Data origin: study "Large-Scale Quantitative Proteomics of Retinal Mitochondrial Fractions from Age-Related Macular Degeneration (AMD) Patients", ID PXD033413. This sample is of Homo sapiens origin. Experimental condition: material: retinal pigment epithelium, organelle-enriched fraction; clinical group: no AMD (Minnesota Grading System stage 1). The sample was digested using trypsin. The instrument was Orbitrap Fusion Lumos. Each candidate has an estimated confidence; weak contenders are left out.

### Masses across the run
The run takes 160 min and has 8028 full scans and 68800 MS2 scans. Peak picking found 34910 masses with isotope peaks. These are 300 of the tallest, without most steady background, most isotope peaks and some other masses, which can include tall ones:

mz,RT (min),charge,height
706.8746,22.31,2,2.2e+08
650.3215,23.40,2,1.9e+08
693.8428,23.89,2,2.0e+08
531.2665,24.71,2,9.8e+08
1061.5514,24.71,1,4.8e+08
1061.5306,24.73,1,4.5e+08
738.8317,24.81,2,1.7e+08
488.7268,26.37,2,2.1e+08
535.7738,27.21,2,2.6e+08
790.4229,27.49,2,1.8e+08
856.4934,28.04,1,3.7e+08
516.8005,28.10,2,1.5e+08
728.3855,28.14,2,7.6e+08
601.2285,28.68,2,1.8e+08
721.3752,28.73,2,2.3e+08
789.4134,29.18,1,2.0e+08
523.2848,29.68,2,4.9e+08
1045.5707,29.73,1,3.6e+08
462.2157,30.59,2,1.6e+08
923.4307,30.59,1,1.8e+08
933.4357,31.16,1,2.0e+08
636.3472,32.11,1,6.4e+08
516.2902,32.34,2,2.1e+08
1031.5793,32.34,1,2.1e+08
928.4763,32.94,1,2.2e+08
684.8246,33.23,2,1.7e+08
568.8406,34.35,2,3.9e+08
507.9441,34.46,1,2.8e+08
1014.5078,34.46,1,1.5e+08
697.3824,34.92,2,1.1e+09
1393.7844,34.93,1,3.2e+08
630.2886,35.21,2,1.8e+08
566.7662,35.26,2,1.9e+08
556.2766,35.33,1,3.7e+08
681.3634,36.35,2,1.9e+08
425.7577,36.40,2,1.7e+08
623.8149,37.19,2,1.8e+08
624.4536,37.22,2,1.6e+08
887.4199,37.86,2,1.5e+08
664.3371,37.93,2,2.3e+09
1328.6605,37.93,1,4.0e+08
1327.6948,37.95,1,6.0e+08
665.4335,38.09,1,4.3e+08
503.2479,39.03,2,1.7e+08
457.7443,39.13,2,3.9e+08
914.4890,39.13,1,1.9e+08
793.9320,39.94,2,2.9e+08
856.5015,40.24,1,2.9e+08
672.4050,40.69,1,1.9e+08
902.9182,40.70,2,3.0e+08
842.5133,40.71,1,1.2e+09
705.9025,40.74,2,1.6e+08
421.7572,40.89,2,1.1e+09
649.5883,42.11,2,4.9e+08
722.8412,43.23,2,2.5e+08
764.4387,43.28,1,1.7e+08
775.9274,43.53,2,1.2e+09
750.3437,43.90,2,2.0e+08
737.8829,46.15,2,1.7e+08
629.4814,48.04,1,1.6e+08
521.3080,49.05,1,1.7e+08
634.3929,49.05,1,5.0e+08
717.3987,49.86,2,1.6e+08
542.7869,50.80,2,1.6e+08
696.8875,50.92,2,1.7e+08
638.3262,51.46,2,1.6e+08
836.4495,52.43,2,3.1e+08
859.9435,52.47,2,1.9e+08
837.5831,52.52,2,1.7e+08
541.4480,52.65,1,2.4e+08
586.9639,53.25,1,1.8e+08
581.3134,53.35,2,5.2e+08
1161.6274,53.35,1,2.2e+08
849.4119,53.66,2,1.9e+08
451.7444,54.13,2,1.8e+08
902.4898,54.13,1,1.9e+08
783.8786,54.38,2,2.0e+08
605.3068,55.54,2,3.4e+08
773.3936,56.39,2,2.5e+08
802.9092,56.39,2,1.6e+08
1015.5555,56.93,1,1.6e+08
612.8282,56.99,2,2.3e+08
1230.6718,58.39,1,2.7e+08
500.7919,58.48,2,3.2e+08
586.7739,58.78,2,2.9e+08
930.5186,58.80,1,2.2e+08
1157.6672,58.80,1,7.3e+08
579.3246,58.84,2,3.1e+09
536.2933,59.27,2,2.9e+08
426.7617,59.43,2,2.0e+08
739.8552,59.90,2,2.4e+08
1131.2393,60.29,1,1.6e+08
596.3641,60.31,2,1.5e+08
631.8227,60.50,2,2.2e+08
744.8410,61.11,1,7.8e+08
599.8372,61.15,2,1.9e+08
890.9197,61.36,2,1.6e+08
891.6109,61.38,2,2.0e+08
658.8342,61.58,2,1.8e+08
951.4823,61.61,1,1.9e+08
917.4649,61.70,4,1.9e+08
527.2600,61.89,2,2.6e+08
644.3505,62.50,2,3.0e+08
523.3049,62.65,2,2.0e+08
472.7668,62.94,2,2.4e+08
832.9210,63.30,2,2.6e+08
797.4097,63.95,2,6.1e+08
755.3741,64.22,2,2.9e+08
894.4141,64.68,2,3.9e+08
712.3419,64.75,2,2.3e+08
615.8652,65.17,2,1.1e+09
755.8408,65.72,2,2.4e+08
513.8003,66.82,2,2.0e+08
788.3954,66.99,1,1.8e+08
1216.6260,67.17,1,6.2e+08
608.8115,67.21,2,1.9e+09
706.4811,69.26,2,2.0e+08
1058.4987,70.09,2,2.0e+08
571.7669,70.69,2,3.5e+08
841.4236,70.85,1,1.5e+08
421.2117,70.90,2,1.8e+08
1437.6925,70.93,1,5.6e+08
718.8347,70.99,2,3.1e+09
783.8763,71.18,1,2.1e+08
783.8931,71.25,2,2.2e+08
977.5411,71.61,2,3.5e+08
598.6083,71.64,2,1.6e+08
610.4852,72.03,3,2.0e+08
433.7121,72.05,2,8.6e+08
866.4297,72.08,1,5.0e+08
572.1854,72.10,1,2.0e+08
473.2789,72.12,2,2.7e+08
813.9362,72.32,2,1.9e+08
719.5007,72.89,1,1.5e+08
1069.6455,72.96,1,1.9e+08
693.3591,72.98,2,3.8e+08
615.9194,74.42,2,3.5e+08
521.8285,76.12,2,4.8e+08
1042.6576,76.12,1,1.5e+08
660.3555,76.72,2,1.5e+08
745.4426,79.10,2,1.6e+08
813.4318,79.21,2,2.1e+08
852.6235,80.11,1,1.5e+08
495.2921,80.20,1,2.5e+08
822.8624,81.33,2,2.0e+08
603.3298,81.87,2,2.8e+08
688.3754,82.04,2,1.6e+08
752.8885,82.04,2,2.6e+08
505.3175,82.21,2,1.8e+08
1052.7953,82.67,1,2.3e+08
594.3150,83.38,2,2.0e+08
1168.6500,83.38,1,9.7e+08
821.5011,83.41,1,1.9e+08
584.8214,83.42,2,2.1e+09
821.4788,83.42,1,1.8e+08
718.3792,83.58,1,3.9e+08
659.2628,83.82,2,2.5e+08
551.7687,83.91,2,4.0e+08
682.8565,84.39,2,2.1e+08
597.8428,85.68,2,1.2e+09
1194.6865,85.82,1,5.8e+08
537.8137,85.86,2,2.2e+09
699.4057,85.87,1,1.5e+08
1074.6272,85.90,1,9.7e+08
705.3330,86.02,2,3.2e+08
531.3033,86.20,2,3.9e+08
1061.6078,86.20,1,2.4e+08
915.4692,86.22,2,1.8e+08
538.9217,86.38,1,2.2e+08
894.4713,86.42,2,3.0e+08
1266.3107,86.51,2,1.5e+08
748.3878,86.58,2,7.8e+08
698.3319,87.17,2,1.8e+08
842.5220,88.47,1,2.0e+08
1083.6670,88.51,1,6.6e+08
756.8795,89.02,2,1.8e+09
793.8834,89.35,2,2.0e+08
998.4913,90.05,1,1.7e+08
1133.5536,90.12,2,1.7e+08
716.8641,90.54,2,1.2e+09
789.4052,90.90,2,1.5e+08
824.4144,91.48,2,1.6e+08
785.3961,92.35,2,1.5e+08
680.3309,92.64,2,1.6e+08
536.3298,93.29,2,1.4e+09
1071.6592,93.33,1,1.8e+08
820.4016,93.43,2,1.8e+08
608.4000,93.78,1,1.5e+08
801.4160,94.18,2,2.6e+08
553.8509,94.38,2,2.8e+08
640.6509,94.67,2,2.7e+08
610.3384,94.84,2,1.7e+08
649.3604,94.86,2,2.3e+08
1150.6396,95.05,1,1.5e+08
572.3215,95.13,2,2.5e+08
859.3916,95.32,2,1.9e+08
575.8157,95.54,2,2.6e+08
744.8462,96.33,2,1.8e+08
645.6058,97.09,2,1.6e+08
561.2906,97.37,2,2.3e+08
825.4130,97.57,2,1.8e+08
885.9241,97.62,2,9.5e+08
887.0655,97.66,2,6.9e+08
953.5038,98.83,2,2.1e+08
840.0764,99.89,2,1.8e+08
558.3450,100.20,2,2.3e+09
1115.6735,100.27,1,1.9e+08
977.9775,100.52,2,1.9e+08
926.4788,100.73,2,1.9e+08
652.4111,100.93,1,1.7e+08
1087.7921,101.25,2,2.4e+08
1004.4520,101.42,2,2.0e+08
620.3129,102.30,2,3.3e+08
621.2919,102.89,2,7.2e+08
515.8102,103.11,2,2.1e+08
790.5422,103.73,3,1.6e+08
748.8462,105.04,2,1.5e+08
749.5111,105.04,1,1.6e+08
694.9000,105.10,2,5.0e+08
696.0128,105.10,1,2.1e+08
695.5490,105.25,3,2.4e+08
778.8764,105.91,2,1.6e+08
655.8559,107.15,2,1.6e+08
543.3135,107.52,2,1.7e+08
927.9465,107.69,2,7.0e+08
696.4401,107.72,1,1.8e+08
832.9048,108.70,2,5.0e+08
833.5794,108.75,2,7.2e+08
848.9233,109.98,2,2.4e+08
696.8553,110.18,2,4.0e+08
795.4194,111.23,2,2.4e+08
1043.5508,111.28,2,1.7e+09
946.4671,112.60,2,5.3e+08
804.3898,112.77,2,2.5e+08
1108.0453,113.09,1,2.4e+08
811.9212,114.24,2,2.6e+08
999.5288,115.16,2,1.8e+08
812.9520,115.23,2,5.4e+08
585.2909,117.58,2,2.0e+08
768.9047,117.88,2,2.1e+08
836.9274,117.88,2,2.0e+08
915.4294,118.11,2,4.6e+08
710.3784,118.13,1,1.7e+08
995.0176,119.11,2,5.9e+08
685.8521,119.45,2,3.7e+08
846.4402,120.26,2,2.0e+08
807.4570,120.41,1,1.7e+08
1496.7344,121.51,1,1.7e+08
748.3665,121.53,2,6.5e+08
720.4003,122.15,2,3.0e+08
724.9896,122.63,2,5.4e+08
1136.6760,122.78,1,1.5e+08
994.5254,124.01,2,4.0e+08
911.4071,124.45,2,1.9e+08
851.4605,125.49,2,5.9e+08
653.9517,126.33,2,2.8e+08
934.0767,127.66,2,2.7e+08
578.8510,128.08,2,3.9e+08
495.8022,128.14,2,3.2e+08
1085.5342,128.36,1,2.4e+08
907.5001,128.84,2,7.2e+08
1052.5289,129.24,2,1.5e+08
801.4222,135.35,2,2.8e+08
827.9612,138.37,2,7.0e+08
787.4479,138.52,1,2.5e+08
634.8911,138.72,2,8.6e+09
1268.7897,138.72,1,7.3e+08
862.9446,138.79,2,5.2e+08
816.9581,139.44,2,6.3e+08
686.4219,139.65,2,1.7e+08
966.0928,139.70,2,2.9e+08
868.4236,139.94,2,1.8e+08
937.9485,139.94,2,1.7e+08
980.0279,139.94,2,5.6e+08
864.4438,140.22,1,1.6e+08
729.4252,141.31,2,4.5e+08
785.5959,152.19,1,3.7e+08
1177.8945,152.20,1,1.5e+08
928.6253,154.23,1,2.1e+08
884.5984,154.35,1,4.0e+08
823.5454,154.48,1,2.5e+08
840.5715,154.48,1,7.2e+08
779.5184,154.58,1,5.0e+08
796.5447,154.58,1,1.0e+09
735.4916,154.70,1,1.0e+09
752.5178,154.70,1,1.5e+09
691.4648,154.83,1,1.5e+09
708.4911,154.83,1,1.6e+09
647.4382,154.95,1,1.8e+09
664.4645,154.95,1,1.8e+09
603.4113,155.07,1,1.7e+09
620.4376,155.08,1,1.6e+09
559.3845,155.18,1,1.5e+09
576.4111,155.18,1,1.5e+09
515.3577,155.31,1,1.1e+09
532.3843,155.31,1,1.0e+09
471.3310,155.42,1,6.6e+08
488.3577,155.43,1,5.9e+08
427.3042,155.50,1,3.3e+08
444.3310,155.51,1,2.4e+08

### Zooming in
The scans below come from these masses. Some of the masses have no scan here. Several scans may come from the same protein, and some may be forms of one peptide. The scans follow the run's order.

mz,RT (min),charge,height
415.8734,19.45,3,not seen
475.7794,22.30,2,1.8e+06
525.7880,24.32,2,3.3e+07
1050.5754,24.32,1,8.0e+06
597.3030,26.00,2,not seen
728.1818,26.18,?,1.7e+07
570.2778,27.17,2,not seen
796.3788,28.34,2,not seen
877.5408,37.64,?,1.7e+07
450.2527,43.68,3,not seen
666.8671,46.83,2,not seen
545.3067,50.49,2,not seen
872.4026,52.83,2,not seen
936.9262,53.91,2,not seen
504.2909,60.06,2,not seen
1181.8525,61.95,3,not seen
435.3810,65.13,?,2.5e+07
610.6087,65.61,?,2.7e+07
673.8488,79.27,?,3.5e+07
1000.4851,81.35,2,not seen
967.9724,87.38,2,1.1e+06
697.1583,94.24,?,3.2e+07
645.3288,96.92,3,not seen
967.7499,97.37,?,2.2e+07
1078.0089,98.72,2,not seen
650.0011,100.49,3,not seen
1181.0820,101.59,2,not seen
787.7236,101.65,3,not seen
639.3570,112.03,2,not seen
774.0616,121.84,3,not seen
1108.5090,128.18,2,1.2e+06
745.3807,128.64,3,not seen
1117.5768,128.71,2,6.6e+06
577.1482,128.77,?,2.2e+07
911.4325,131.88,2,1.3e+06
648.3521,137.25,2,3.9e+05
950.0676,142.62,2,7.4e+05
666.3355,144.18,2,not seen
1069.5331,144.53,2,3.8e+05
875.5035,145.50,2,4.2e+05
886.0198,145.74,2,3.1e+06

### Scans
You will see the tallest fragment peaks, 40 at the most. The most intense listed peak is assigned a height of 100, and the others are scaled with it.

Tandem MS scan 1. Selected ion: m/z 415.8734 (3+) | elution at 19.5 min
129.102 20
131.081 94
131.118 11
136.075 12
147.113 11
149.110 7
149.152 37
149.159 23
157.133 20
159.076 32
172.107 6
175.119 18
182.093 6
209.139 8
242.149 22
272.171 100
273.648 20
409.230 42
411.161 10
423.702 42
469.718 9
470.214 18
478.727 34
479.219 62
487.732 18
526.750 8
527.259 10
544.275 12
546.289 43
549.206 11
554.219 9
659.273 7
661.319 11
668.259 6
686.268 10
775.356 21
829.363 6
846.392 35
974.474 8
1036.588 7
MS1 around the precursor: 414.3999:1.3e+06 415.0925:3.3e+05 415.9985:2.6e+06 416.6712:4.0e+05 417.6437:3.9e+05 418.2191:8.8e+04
What each peak is:
175.119: y1 +R
272.171: y2 +P
409.230: y3 +H
546.289: y4 +H
273.648: y4(2+)
661.319: y5 +D
775.356: y6 +N
846.392: y7 +A
423.702: y7(2+)
544.275: y9(2+) +IQ
159.076: b2 +SA
829.363: y7-NH3
131.081: a2
242.149: internal-IQ
ID: SAIQANDHHPR
How sure: 99%

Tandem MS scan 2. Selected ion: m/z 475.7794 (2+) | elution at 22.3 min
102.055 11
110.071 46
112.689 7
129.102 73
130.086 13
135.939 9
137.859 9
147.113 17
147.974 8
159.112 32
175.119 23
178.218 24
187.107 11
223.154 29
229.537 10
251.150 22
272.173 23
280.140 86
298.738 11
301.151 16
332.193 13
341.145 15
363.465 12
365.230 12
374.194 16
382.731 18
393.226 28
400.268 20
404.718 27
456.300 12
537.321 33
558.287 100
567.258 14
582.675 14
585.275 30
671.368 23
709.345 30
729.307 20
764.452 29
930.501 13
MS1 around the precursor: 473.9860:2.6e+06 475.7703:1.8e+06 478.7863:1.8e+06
What each peak is:
175.119: y1 +R
272.173: y2 +P
400.268: y3 +K
537.321: y4 +H
764.452: y6 +NL
382.731: y6(2+)
187.107: b2 +SV
301.151: b3 +N
159.112: a2
110.071: immonium H
ID: SVNLHKPR
How sure: 99%
Likely interfering peptide: AAHIPENAK, 2+, precursor 475.76. Ions: y1 147.113, b3 280.140, y3 332.193, b4 393.226, y5 558.287, y6 671.368

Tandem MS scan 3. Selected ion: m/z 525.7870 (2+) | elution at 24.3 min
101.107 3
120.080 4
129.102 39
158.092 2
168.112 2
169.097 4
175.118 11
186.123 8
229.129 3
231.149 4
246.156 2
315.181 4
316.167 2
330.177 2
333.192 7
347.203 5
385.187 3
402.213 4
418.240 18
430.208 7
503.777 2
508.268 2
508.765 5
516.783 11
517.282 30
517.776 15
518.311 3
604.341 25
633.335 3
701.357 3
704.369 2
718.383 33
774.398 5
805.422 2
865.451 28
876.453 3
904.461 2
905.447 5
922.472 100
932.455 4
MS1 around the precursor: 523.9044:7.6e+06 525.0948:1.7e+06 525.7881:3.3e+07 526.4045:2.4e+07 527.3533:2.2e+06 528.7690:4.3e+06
What each peak is:
175.118: y1 +R
246.156: y2 +A
347.203: y3 +T
418.240: y4 +A
604.341: y6 +SV
718.383: y7 +N
865.451: y8 +F
922.472: y9 +G
186.123: b2 +KG
333.192: b3 +F
633.335: b6 +NSV
704.369: b7 +A
805.422: b8 +T
876.453: b9 +A
158.092: y1-NH3
229.129: y2-NH3
330.177: y3-NH3
701.357: y7-NH3
904.461: y9-H2O
905.447: y9-NH3
168.112: b2-H2O
169.097: b2-NH3
315.181: b3-H2O
316.167: b3-NH3
430.208: b4-NH3
101.107: a1
516.783: parent-H2O(2+)
120.080: immonium F
ID: KGFNSVATAR
How sure: 99%

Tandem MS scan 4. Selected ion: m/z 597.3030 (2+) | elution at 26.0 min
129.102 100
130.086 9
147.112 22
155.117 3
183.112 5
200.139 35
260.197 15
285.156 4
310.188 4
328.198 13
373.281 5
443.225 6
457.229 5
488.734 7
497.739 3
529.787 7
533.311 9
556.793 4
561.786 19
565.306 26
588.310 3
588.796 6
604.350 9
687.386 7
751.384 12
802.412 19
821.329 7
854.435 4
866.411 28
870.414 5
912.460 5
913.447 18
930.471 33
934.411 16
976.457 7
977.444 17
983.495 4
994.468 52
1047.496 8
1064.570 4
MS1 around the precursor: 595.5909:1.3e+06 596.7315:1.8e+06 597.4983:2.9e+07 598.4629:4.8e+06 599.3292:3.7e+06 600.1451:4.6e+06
What each peak is:
147.112: y1 +K
260.197: y2 +L
373.281: y3 +L
533.311: y4 +C[Carbamidomethyl]
604.350: y5 +A
751.384: y6 +M[Oxidation]
866.411: y7 +D
994.468: y8 +Q
497.739: y8(2+)
561.786: y9(2+) +K
200.139: b2 +AK
328.198: b3 +Q
443.225: b4 +D
821.329: b7 +M[Oxidation]AC[Carbamidomethyl]
934.411: b8 +L
1047.496: b9 +L
129.102: y1-H2O
130.086: y1-NH3
687.386: y6-CH4SO
802.412: y7-CH4SO
930.471: y8-CH4SO
976.457: y8-H2O
977.444: y8-NH3
488.734: y8-H2O(2+)
529.787: y9-CH4SO(2+)
183.112: b2-NH3
310.188: b3-H2O
870.414: b8-CH4SO
983.495: b9-CH4SO
565.306: parent-CH4SO(2+)
588.796: parent-NH3(2+)
ID: AKQDM[Oxidation]AC[Carbamidomethyl]LLK
How sure: 99%

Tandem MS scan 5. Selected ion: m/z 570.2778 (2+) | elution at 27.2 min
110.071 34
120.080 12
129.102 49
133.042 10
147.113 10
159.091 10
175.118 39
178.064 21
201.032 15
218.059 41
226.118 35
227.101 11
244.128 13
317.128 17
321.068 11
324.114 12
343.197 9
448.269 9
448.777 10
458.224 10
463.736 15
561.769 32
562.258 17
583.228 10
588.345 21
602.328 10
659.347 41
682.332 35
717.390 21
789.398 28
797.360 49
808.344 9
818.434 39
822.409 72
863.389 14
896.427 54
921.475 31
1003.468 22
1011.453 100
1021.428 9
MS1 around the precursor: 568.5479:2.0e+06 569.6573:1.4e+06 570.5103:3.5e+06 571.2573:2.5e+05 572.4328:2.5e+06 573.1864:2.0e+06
What each peak is:
175.118: y1 +R
682.332: y5
797.360: y6 +D
896.427: y7 +V
1011.453: y8 +D
244.128: b2 +KD
343.197: b3 +V
458.224: b4 +D
226.118: b2-H2O
227.101: b2-NH3
561.769: parent-NH3(2+)
133.042: immonium C(cam)
ID: KDVDC[Carbamidomethyl]AYLR
How sure: 99%
Likely interfering peptide: GC[Carbamidomethyl]VYGQEAVR, 2+, precursor 569.77. Ions: b2 218.059, b3 317.128, y5 602.328, y6 659.347, y7 822.409, y8 921.475

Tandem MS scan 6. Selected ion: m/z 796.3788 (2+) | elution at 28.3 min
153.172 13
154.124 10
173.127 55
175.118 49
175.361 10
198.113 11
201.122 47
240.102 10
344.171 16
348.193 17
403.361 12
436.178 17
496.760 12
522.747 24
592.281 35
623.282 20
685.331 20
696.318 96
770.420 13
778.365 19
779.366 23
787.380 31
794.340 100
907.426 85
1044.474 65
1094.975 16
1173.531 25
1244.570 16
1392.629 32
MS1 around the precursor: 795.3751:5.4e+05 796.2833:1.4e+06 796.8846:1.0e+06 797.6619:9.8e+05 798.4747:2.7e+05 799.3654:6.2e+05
What each peak is:
175.118: y1 +R
592.281: y4 +EC[Carbamidomethyl]K
794.340: y6 +SD
907.426: y7 +I
1044.474: y8 +H
522.747: y8(2+)
1173.531: y9 +E
1244.570: y10 +A
696.318: y11(2+) +F
201.122: b2 +TV
348.193: b3 +F
685.331: b6 +AEH
173.127: a2
787.380: parent-H2O(2+)
ID: TVFAEHISDEC[Carbamidomethyl]KR
How sure: 99%

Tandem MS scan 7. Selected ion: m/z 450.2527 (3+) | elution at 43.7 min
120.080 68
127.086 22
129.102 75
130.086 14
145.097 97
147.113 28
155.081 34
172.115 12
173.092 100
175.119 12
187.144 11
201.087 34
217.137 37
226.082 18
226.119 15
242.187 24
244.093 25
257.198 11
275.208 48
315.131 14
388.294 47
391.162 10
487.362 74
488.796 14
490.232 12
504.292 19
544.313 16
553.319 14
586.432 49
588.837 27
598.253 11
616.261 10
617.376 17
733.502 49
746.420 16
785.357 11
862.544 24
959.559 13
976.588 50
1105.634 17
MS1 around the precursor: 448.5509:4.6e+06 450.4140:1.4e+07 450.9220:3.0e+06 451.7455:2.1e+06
What each peak is:
147.113: y1 +K
275.208: y2 +K
388.294: y3 +L
487.362: y4 +V
586.432: y5 +V
733.502: y6 +F
862.544: y7 +E
976.588: y8 +N
488.796: y8(2+)
1105.634: y9 +E
553.319: y9(2+)
588.837: y10(2+) +A
173.092: b2 +AT
616.261: b6
129.102: y1-H2O
130.086: y1-NH3
257.198: y2-H2O
959.559: y8-NH3
544.313: y9-H2O(2+)
155.081: b2-H2O
226.119: b3-H2O
598.253: b6-H2O
145.097: a2
201.087: internal-AE
226.082: internal-EN-H2O
242.187: internal-LK
244.093: internal-EN
315.131: internal-AEN
391.162: internal-NEF
490.232: internal-NEFV
120.080: immonium F
ID: ATAENEFVVLKK
How sure: 95%

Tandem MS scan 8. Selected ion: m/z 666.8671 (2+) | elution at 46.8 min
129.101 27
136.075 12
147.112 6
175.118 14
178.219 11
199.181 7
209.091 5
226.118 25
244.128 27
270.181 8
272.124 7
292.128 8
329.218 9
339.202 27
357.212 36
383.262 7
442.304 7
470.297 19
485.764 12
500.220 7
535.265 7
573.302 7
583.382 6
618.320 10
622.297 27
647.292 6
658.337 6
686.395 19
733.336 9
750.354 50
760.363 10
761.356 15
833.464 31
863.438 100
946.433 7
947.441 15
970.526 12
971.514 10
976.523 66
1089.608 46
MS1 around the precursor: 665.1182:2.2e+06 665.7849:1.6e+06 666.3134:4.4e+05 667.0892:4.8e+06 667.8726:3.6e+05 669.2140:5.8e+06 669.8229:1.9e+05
What each peak is:
175.118: y1 +R
535.265: y4 +VC[Carbamidomethyl]T
622.297: y5 +S
750.354: y6 +Q
863.438: y7 +L
976.523: y8 +I
1089.608: y9 +L
244.128: b2 +DK
357.212: b3 +L
470.297: b4 +I
583.382: b5 +L
733.336: y6-NH3
226.118: b2-H2O
339.202: b3-H2O
329.218: a3
442.304: a4
ID: DKLILQSVC[Carbamidomethyl]TR
How sure: 99%

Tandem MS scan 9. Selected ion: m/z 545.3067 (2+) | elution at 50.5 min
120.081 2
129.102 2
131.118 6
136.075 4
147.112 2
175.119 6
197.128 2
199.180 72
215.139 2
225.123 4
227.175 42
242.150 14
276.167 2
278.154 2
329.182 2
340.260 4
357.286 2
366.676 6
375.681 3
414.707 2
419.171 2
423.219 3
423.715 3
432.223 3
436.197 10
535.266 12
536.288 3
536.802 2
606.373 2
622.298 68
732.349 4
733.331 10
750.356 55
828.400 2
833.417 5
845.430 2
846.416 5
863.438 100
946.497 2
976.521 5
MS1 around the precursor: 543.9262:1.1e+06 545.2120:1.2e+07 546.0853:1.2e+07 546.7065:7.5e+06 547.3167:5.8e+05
Against scan 8, the neutral mass is about 243.12 Da lighter. Shared peaks include scan 8's y1, y4, y5, y6, y7 and y8. Shifted by that mass: that scan's b4 to 227.175 (b2 here), b5 to 340.260 (b3 here).
What each peak is:
175.119: y1 +R
276.167: y2 +T
436.197: y3 +C[Carbamidomethyl]
535.266: y4 +V
622.298: y5 +S
750.356: y6 +Q
375.681: y6(2+)
863.438: y7 +L
432.223: y7(2+)
976.521: y8 +I
227.175: b2 +LI
340.260: b3 +L
419.171: y3-NH3
732.349: y6-H2O
733.331: y6-NH3
366.676: y6-H2O(2+)
845.430: y7-H2O
846.416: y7-NH3
423.219: y7-H2O(2+)
423.715: y7-NH3(2+)
199.180: a2
242.150: internal-LQ
329.182: internal-LQS
ID: LILQSVC[Carbamidomethyl]TR
How sure: 99%

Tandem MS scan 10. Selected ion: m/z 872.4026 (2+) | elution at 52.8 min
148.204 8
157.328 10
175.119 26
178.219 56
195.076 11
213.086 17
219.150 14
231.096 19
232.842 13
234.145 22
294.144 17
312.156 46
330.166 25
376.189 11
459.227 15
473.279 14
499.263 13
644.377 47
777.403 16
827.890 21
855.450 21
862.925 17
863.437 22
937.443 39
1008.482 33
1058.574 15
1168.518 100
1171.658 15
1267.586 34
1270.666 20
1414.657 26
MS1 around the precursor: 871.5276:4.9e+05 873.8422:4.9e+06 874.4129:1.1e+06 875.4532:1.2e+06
What each peak is:
234.145: y2 +SK
937.443: y8
1008.482: y9 +A
1168.518: y10 +C[Carbamidomethyl]
1267.586: y11 +V
1414.657: y12 +F
231.096: b2 +ET
330.166: b3 +V
213.086: b2-H2O
312.156: b3-H2O
459.227: b4-H2O
ID: ETVFVC[Carbamidomethyl]ASC[Carbamidomethyl]NQTLSK
How sure: 99%

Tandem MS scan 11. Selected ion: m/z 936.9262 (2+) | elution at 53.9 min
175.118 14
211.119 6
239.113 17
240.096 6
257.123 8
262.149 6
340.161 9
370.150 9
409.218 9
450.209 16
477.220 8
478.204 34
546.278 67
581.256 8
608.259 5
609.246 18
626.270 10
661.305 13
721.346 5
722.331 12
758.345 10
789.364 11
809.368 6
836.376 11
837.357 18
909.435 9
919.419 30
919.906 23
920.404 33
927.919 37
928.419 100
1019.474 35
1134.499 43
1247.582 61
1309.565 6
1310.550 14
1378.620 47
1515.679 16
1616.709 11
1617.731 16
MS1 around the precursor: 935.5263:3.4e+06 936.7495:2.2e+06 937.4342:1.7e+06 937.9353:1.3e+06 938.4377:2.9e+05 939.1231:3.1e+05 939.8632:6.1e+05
What each peak is:
175.118: y1 +R
262.149: y2 +S
409.218: y3 +F
546.278: y4 +H
661.305: y5 +D
789.364: y6 +Q
920.404: y7 +M
1019.474: y8 +V
1134.499: y9 +D
1247.582: y10 +L
1378.620: y11 +M
1515.679: y12 +H
758.345: y12(2+)
257.123: b2 +QQ
626.270: b5 +THM
239.113: b2-H2O
240.096: b2-NH3
340.161: b3-H2O
478.204: b4-NH3
608.259: b5-H2O
609.246: b5-NH3
721.346: b6-H2O
722.331: b6-NH3
836.376: b7-H2O
837.357: b7-NH3
1309.565: b11-H2O
1310.550: b11-NH3
927.919: parent-H2O(2+)
928.419: parent-NH3(2+)
ID: QQTHMLDVMQDHFSR
How sure: 99%

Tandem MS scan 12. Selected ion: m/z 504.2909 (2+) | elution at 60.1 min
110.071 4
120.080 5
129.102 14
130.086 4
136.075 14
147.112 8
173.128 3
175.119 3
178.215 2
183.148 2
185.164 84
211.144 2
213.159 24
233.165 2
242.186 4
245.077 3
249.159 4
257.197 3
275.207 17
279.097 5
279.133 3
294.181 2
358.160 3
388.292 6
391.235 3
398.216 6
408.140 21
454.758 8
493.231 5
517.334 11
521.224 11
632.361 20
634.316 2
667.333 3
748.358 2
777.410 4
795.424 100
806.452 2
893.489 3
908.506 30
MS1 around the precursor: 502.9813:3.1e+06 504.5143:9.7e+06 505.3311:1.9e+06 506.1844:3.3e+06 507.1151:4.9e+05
What each peak is:
147.112: y1 +K
275.207: y2 +K
388.292: y3 +I
517.334: y4 +E
632.361: y5 +D
129.102: y1-H2O
130.086: y1-NH3
257.197: y2-H2O
249.159: a2
136.075: immonium Y
ID: YLVDEIKK
How sure: 99%

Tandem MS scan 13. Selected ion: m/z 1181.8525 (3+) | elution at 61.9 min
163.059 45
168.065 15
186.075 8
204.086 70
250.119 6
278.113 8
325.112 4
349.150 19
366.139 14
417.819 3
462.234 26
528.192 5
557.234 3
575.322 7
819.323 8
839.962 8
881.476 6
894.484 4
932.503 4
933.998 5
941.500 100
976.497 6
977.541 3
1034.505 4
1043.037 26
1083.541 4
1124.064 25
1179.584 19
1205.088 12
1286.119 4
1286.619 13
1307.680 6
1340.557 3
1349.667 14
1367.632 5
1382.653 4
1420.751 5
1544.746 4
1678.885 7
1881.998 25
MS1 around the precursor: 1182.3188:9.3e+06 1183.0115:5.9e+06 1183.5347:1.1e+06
What each peak is:
278.113: b2 +NY
349.150: b3 +A
462.234: b4 +I
575.322: b5 +I
250.119: a2
168.065: HexNAc-2H2O
186.075: HexNAc-H2O
204.086: HexNAc
366.139: HexHexNAc
528.192: Hex2HexNAc
839.962: Y0(2+)
941.500: Y1(2+)
1043.037: Y2(2+)
1124.064: Y3(2+)
1205.088: Y4(2+)
1286.119: Y5(2+)
1881.998: Y1
ID: NYAIIKPIGFN[Glycan:HexNAc2Hex9]ETAK
How sure: 90%

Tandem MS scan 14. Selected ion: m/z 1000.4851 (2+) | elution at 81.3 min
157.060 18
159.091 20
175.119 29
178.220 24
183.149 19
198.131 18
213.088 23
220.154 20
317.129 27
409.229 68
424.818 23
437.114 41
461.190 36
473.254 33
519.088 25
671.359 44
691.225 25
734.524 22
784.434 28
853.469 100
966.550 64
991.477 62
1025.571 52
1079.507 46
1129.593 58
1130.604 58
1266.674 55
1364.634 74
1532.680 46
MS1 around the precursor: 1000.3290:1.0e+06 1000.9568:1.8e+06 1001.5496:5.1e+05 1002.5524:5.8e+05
What each peak is:
175.119: y1 +R
409.229: y3 +PH
853.469: y7
966.550: y8 +L
1266.674: y10 +HY
991.477: parent-H2O(2+)
ID: EPQDTYHYLPFSLPHR
How sure: 90%

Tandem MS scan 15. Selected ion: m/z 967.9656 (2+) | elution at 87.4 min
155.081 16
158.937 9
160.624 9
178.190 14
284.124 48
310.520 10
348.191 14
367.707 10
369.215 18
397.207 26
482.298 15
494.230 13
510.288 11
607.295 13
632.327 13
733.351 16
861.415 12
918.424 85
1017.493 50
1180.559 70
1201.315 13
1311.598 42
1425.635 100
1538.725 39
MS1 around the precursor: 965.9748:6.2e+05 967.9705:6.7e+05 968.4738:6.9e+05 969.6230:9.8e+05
What each peak is:
733.351: y6
861.415: y7 +Q
1180.559: y10 +YVG
1311.598: y11 +M
1425.635: y12 +N
1538.725: y13 +I
155.081: b2 +GP
284.124: b3 +E
397.207: b4 +L
510.288: b5 +I
918.424: b8 +NMY
1017.493: b9 +V
369.215: a4
482.298: a5
ID: GPELINMYVGQSEENVR
How sure: 99%

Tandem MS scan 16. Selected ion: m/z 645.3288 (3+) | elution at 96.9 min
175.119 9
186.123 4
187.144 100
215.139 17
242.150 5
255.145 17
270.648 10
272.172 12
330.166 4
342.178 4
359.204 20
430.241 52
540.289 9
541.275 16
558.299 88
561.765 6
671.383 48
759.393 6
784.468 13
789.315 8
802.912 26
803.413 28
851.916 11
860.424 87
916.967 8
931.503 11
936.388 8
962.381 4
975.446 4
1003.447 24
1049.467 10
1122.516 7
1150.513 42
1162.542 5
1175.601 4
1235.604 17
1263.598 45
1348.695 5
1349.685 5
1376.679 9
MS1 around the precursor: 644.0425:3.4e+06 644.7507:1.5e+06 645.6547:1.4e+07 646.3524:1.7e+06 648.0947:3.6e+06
What each peak is:
175.119: y1 +R
272.172: y2 +P
359.204: y3 +S
430.241: y4 +A
558.299: y5 +Q
671.383: y6 +I
784.468: y7 +L
1175.601: y10 +DEF
802.912: y13(2+) +SWR
860.424: y14(2+) +D
916.967: y15(2+) +L
215.139: b2 +TL
330.166: b3 +D
1003.447: b8
1150.513: b9 +F
1263.598: b10 +L
1376.679: b11 +I
255.145: y2-NH3
342.178: y3-NH3
540.289: y5-H2O
541.275: y5-NH3
270.648: y5-H2O(2+)
851.916: y14-NH3(2+)
187.144: a2
975.446: a8
1122.516: a9
1235.604: a10
1348.695: a11
242.150: internal-IQ
803.413: y13(2+)+i
ID: TLDSWRDEFLIQASPR
How sure: 99%

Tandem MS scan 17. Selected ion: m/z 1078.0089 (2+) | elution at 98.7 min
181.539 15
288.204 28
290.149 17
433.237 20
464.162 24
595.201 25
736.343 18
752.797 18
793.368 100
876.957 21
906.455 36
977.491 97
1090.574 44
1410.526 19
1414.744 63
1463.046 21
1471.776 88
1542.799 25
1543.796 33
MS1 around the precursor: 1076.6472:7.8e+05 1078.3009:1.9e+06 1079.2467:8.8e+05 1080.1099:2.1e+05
What each peak is:
433.237: y4
736.343: y7 +SSE
793.368: y8 +G
906.455: y9 +I
977.491: y10 +A
1090.574: y11 +I
1414.744: y14 +PNL
1471.776: y15 +G
1542.799: y16 +A
464.162: b4-H2O
595.201: b5-H2O
1543.796: y16+i
ID: SFC[Carbamidomethyl]SMAGPNLIAIGSSESAQK
How sure: 90%

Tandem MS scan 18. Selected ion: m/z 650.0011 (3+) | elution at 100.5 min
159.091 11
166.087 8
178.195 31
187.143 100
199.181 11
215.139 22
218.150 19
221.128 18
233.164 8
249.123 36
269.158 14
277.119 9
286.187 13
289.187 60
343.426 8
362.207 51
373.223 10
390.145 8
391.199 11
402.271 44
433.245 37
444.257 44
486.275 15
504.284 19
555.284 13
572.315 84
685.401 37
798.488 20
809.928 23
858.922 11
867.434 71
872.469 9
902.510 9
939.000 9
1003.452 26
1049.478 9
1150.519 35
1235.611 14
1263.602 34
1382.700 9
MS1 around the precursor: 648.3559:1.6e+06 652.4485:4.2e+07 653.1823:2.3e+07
Against scan 16, the neutral mass is about 14.02 Da heavier. Recurring here: that scan's b2, b8, b9 and b10. Shifted by that mass: scan 16's y2 to 286.187, y3 to 373.223, y4 to 444.257, y5 to 572.315, y6 to 685.401.
What each peak is:
286.187: y2 +PR[Methyl]
373.223: y3 +S
444.257: y4 +A
572.315: y5 +Q
685.401: y6 +I
798.488: y7 +L
809.928: y13(2+)
867.434: y14(2+) +D
215.139: b2 +TL
1003.452: b8
1150.519: b9 +F
1263.602: b10 +L
269.158: y2-NH3
555.284: y5-NH3
858.922: y14-NH3(2+)
187.143: a2
1235.611: a10
249.123: internal-EF-CO
277.119: internal-EF
159.091: immonium W
ID: TLDSWRDEFLIQASPR[Methyl]
How sure: 90%

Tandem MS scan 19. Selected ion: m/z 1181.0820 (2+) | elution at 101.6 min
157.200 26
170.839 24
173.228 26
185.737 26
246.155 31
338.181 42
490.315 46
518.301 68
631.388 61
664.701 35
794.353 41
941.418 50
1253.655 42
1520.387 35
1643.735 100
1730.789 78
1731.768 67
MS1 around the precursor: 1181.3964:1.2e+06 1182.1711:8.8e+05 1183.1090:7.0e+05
What each peak is:
794.353: y8
941.418: y9 +F
1643.735: y15
1730.789: y16 +S
518.301: b5
631.388: b6 +I
490.315: a5
338.181: internal-HIS
ID: GPLLHISPAEELYFGSTESGEK
How sure: 60%
Close rivals: none of these, probability 40%

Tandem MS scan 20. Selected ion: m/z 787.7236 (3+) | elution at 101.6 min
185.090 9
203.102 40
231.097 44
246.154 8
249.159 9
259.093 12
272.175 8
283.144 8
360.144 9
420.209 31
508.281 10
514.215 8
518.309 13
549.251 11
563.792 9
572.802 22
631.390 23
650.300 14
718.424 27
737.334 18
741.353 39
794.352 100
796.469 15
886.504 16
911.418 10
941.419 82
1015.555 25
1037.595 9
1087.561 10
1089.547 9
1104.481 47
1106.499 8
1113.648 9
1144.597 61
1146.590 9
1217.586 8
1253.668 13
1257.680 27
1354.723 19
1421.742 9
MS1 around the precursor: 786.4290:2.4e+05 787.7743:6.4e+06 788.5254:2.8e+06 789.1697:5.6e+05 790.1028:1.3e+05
What each peak is:
420.209: y4
549.251: y5 +E
650.300: y6 +T
737.334: y7 +S
794.352: y8 +G
941.419: y9 +F
1104.481: y10 +Y
518.309: b5
631.390: b6 +I
718.424: b7 +S
1015.555: b10 +PAE
508.281: b10(2+)
1144.597: b11 +E
572.802: b11(2+)
1257.680: b12 +L
563.792: b11-H2O(2+)
185.090: internal-SP
203.102: internal-TE-CO
231.097: internal-TE
259.093: internal-EE
ID: GPLLHISPAEELYFGSTESGEK
How sure: 99%

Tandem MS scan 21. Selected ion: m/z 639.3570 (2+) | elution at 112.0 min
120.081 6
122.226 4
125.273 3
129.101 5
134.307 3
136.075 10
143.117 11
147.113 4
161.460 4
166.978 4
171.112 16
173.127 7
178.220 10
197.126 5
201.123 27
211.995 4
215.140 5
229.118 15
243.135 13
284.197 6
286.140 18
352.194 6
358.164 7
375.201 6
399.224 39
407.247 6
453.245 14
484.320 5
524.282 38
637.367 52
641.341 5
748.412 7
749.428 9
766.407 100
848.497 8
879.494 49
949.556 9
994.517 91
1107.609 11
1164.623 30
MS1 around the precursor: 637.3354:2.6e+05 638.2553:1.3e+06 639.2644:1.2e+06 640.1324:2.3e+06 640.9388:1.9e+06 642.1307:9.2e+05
What each peak is:
352.194: y2 +YR[Methyl]
453.245: y3 +T
524.282: y4 +A
637.367: y5 +I
766.407: y6 +E
879.494: y7 +I
994.517: y8 +D
1107.609: y9 +L
1164.623: y10 +G
171.112: b2 +LG
284.197: b3 +L
399.224: b4 +D
143.117: a2
201.123: internal-LD-CO
215.140: internal-IE-CO
229.118: internal-LD
243.135: internal-IE
286.140: internal-GLD
136.075: immonium Y
ID: LGLDIEIATYR[Methyl]
How sure: 85%
Close rivals: none of these, probability 15%

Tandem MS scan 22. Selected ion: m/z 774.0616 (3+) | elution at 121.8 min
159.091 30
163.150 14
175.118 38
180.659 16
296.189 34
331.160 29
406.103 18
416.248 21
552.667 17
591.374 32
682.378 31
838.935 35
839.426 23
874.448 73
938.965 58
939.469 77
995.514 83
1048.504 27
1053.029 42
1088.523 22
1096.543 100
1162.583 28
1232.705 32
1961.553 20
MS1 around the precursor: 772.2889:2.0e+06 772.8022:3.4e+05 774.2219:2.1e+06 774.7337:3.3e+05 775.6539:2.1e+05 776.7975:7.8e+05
What each peak is:
175.118: y1 +R
591.374: y4 +FLR
296.189: y4(2+)
838.935: y14(2+)
874.448: y15(2+) +A
938.965: y16(2+) +E
995.514: y17(2+) +L
1053.029: y18(2+) +D
1096.543: y19(2+) +S
331.160: b3 +KSD
839.426: b8-H2O
939.469: y16(2+)+i
ID: KSDLEANVEALVEES[Formyl]SFLRR
How sure: 20%
Close rivals: KSDLEANVEALVEESS[Formyl]FLRR, probability 20%; none of these, probability 60%
The doubt is over which residue is modified.

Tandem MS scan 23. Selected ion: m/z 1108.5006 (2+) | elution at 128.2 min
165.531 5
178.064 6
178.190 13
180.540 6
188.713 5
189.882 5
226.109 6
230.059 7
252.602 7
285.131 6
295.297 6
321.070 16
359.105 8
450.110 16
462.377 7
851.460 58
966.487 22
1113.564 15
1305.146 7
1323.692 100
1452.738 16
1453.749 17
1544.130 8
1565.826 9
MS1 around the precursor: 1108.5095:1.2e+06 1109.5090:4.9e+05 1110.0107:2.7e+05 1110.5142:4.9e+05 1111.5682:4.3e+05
What each peak is:
851.460: y7
966.487: y8 +S[Formyl]
1113.564: y9 +F
1323.692: y11 +PL
1452.738: y12 +E
1565.826: y13 +L
321.070: b2 +C[Carbamidomethyl]C[Carbamidomethyl]
450.110: b3 +E
1453.749: y12+i
ID: C[Carbamidomethyl]C[Carbamidomethyl]ESNLEPLFS[Formyl]GYIETLR
How sure: 40%
Close rivals: none of these, probability 60%

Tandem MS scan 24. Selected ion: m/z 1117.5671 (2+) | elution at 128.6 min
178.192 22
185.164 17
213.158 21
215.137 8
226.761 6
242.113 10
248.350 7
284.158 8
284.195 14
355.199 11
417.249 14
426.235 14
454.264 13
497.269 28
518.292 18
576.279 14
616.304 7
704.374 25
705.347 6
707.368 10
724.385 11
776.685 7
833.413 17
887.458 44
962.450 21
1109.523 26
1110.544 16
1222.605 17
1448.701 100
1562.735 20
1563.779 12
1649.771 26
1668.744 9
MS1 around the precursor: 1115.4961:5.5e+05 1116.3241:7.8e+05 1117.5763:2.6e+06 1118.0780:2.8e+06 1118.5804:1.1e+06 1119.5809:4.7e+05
What each peak is:
417.249: y4
518.292: y5 +T
704.374: y6 +W
833.413: y7 +E
962.450: y8 +E
1109.523: y9 +F
1222.605: y10 +L
1448.701: y12 +PE
1562.735: y13 +N
1649.771: y14 +S
213.158: b2 +IV
284.195: b3 +A
454.264: b5-H2O
185.164: a2
215.137: internal-TL
ID: IVASTLSNPELFEEWTGNVK
How sure: 99%

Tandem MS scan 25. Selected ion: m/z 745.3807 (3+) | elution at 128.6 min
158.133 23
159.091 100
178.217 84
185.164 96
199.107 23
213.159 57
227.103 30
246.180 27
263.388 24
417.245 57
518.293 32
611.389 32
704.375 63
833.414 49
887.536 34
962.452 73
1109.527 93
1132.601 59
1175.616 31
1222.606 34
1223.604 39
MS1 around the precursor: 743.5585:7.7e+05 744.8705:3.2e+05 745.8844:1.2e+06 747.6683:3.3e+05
Same neutral mass as scan 24, at another charge and at about the same time. The peaks in common include that scan's b2, y4, y5, y6, y7, y8, y9 and y10.
What each peak is:
246.180: y2 +VK
417.245: y4 +GN
518.293: y5 +T
704.375: y6 +W
833.414: y7 +E
962.452: y8 +E
1109.527: y9 +F
1222.606: y10 +L
213.159: b2 +IV
185.164: a2
199.107: internal-PE-CO
227.103: internal-PE
159.091: immonium W
1223.604: y10+i
ID: IVASTLSNPELFEEWTGNVK
How sure: 90%

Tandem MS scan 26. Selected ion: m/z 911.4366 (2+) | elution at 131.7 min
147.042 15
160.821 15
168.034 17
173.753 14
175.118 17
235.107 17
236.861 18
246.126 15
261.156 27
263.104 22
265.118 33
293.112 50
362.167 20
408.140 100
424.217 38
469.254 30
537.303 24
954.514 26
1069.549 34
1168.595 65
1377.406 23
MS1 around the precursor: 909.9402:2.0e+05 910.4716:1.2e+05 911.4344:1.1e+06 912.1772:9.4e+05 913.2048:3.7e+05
What each peak is:
261.156: y2 +NK
424.217: y3 +Y
537.303: y4 +L
954.514: y8
1069.549: y9 +D
1168.595: y10 +V
293.112: b2 +YE
408.140: b3 +D
265.118: a2
235.107: internal-DF-CO
263.104: internal-DF
ID: YEDFVVDGFNVLYNK
How sure: 99%

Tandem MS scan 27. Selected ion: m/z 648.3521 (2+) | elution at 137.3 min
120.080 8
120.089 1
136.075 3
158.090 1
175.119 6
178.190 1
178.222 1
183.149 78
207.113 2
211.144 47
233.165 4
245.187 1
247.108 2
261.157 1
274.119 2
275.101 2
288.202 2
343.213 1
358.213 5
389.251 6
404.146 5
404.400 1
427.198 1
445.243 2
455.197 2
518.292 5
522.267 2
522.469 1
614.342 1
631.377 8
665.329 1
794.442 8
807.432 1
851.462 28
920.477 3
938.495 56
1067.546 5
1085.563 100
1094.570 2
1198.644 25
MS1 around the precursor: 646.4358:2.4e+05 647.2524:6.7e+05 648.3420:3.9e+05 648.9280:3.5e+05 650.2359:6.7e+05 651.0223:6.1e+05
What each peak is:
175.119: y1 +R
288.202: y2 +L
389.251: y3 +T
518.292: y4 +E
631.377: y5 +I
794.442: y6 +Y
851.462: y7 +G
938.495: y8 +S
1085.563: y9 +F
1198.644: y10 +L
211.144: b2 +PL
358.213: b3 +F
445.243: b4 +S
665.329: b6 +GY
158.090: y1-NH3
920.477: y8-H2O
1067.546: y9-H2O
183.149: a2
233.165: internal-LF-CO
261.157: internal-LF
120.080: immonium F
136.075: immonium Y
ID: PLFSGYIETLR
How sure: 99%

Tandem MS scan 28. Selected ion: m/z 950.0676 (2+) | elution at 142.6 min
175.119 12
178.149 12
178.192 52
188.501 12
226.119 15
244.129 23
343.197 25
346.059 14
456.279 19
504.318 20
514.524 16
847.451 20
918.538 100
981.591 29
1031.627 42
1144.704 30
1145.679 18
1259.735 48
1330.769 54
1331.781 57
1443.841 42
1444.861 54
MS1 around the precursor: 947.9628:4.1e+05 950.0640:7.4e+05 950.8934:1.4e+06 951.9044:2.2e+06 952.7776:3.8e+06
What each peak is:
175.119: y1 +R
918.538: y8
1031.627: y9 +L
1144.704: y10 +L
1259.735: y11 +D
1330.769: y12 +A
1443.841: y13 +L
244.129: b2 +KD
343.197: b3 +V
456.279: b4 +I
981.591: b9
226.119: b2-H2O
1331.781: b13-H2O
ID: KDVILADLLPSLAVYLR
How sure: 99%

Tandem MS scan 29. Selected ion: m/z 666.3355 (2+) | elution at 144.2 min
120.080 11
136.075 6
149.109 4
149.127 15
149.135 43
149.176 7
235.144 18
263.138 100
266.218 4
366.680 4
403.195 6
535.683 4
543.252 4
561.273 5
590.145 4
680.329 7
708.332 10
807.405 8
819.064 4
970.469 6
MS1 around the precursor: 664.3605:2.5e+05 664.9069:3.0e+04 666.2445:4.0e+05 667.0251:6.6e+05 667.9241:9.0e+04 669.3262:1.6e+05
What each peak is:
970.469: y9
263.138: b2 +VY
235.144: a2
403.195: internal-PTGF
120.080: immonium F
136.075: immonium Y
ID: VYVPTGFSAFPF
How sure: 60%
Close rivals: none of these, probability 40%

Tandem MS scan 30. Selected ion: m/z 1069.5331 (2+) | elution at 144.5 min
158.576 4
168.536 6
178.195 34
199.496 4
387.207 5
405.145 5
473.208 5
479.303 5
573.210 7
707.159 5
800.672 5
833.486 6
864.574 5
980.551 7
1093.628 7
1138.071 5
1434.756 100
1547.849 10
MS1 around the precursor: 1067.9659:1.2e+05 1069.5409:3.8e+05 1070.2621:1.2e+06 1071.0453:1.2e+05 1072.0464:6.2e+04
What each peak is:
833.486: y7
980.551: y8 +F
1093.628: y9 +L
1434.756: y12 +PED
1547.849: y13 +I
405.145: b4
573.210: b5-H2O
ID: MGESWIPEDLFTFSPILR
How sure: 90%

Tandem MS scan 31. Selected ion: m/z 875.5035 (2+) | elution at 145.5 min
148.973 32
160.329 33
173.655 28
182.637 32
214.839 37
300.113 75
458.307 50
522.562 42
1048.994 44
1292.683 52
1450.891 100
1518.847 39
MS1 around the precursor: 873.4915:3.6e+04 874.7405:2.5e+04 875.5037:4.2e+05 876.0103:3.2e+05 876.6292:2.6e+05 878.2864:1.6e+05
What each peak is:
458.307: y4
1450.891: y14
300.113: b2 +C[Pyro-carbamidomethyl]R
1292.683: b12
1518.847: b14 +LL
ID: C[Pyro-carbamidomethyl]RPAVLLLTAVDLLGR
How sure: 40%
Close rivals: none of these, probability 60%

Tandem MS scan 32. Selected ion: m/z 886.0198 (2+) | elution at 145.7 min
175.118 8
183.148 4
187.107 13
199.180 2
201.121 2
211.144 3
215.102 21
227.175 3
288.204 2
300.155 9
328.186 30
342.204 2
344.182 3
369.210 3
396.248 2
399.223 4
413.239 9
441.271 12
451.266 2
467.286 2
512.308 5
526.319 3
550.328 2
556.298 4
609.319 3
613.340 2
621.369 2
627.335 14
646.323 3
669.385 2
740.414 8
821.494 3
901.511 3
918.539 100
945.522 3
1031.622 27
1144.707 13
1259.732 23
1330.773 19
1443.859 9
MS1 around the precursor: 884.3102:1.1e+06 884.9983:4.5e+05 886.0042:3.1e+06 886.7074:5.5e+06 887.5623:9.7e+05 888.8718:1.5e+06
Relative to scan 28, this peptide measures about 128.10 Da lighter. Recurring here: scan 28's y1, y8, y9, y10, y11, y12 and y13. Shifted by that mass: that scan's b3 to 215.102 (b2 here), b4 to 328.186 (b3 here).
What each peak is:
175.118: y1 +R
288.204: y2 +L
451.266: y3 +Y
550.328: y4 +V
621.369: y5 +A
821.494: y7 +SL
918.539: y8 +P
1031.622: y9 +L
1144.707: y10 +L
1259.732: y11 +D
1330.773: y12 +A
1443.859: y13 +L
215.102: b2 +DV
328.186: b3 +I
441.271: b4 +L
512.308: b5 +A
627.335: b6 +D
740.414: b7 +L
901.511: y8-NH3
609.319: b6-H2O
187.107: a2
183.148: internal-LP-CO
199.180: internal-IL-CO
201.121: internal-SL
211.144: internal-LP
227.175: internal-IL
300.155: internal-LAD
342.204: internal-DLL
369.210: internal-PSLA
413.239: internal-ILAD
ID: DVILADLLPSLAVYLR
How sure: 99%

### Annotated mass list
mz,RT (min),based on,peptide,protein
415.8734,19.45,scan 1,SAIQANDHHPR,SLC7A2
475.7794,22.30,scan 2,SVNLHKPR,PEX1
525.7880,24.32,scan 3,KGFNSVATAR,EPHX1
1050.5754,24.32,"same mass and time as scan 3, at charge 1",KGFNSVATAR,EPHX1
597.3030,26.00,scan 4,AKQDM[Oxidation]AC[Carbamidomethyl]LLK,"KRT85 (or a close relative), a contaminant"
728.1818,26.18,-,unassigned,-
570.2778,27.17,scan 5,KDVDC[Carbamidomethyl]AYLR,"KRT85 (or a close relative), a contaminant"
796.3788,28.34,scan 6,TVFAEHISDEC[Carbamidomethyl]KR,RPL3
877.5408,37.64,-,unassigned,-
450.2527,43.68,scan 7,ATAENEFVVLKK,"KRT85 (or a close relative), a contaminant"
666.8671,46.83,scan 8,DKLILQSVC[Carbamidomethyl]TR,ITGB8
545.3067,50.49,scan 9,LILQSVC[Carbamidomethyl]TR,ITGB8
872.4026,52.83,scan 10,ETVFVC[Carbamidomethyl]ASC[Carbamidomethyl]NQTLSK,ZFYVE27
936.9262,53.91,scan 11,QQTHMLDVMQDHFSR,CLU
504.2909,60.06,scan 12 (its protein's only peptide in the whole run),YLVDEIKK,GADL1 (rests on one peptide)
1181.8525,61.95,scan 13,NYAIIKPIGFN[Glycan:HexNAc2Hex9]ETAK,ITGB8
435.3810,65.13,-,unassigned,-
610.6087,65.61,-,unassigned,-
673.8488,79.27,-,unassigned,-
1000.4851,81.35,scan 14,EPQDTYHYLPFSLPHR,CLU
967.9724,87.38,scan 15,GPELINMYVGQSEENVR,PEX6
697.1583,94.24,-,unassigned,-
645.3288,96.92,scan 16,TLDSWRDEFLIQASPR,RAB7A
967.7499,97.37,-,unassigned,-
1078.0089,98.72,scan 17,SFC[Carbamidomethyl]SMAGPNLIAIGSSESAQK,DDAH1
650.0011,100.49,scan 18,TLDSWRDEFLIQASPR[Methyl],RAB7A
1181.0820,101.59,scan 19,GPLLHISPAEELYFGSTESGEK (uncertain),"MOSPD2, if the peptide is right"
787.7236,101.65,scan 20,GPLLHISPAEELYFGSTESGEK,MOSPD2
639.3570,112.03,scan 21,LGLDIEIATYR[Methyl],"KRT85 (or a close relative), a contaminant"
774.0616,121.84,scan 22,KSDLEANVEALVEES[Formyl]SFLRR (only a guess),"KRT85 (or a close relative), a contaminant, if the peptide is right"
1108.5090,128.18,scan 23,C[Carbamidomethyl]C[Carbamidomethyl]ESNLEPLFS[Formyl]GYIETLR (only a guess),"KRT85 (or a close relative), a contaminant, if the peptide is right"
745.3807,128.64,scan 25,IVASTLSNPELFEEWTGNVK,GOT1
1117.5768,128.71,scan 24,IVASTLSNPELFEEWTGNVK,GOT1
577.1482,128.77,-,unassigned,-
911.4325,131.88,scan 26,YEDFVVDGFNVLYNK,PDXDC1
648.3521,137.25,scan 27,PLFSGYIETLR,"KRT85 (or a close relative), a contaminant"
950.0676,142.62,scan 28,KDVILADLLPSLAVYLR,DHRS7B
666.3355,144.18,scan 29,VYVPTGFSAFPF (uncertain),"EPHX1, if the peptide is right"
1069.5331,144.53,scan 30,MGESWIPEDLFTFSPILR,COX15
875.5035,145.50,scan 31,C[Pyro-carbamidomethyl]RPAVLLLTAVDLLGR (only a guess),"PEX6, if the peptide is right"
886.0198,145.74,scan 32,DVILADLLPSLAVYLR,DHRS7B

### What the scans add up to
- Scans 4, 5, 7, 21 and 27: 5 peptides of Keratin, type II cuticular Hb5 (KRT85, P78386), a common contaminant. These scans cover residues 170-180, 219-238, 395-404 and 414-424 of its 507 residues. 3 of the peptides could also come from a close relative. Scans 22 and 23 may belong here too.
- Scans 8, 9 and 13: 3 peptides of Integrin beta-8 (ITGB8, P26012). These scans cover residues 446-460 and 730-740 of its 769 residues.
- Scans 11 and 14: 2 peptides of Clusterin (CLU, P10909). These scans cover residues 168-182 and 199-214 of its 449 residues.
- Scans 28 and 32: 2 peptides of Dehydrogenase/reductase SDR family member 7B (DHRS7B, Q6IAN0). These scans cover residues 285-301 of its 325 residues.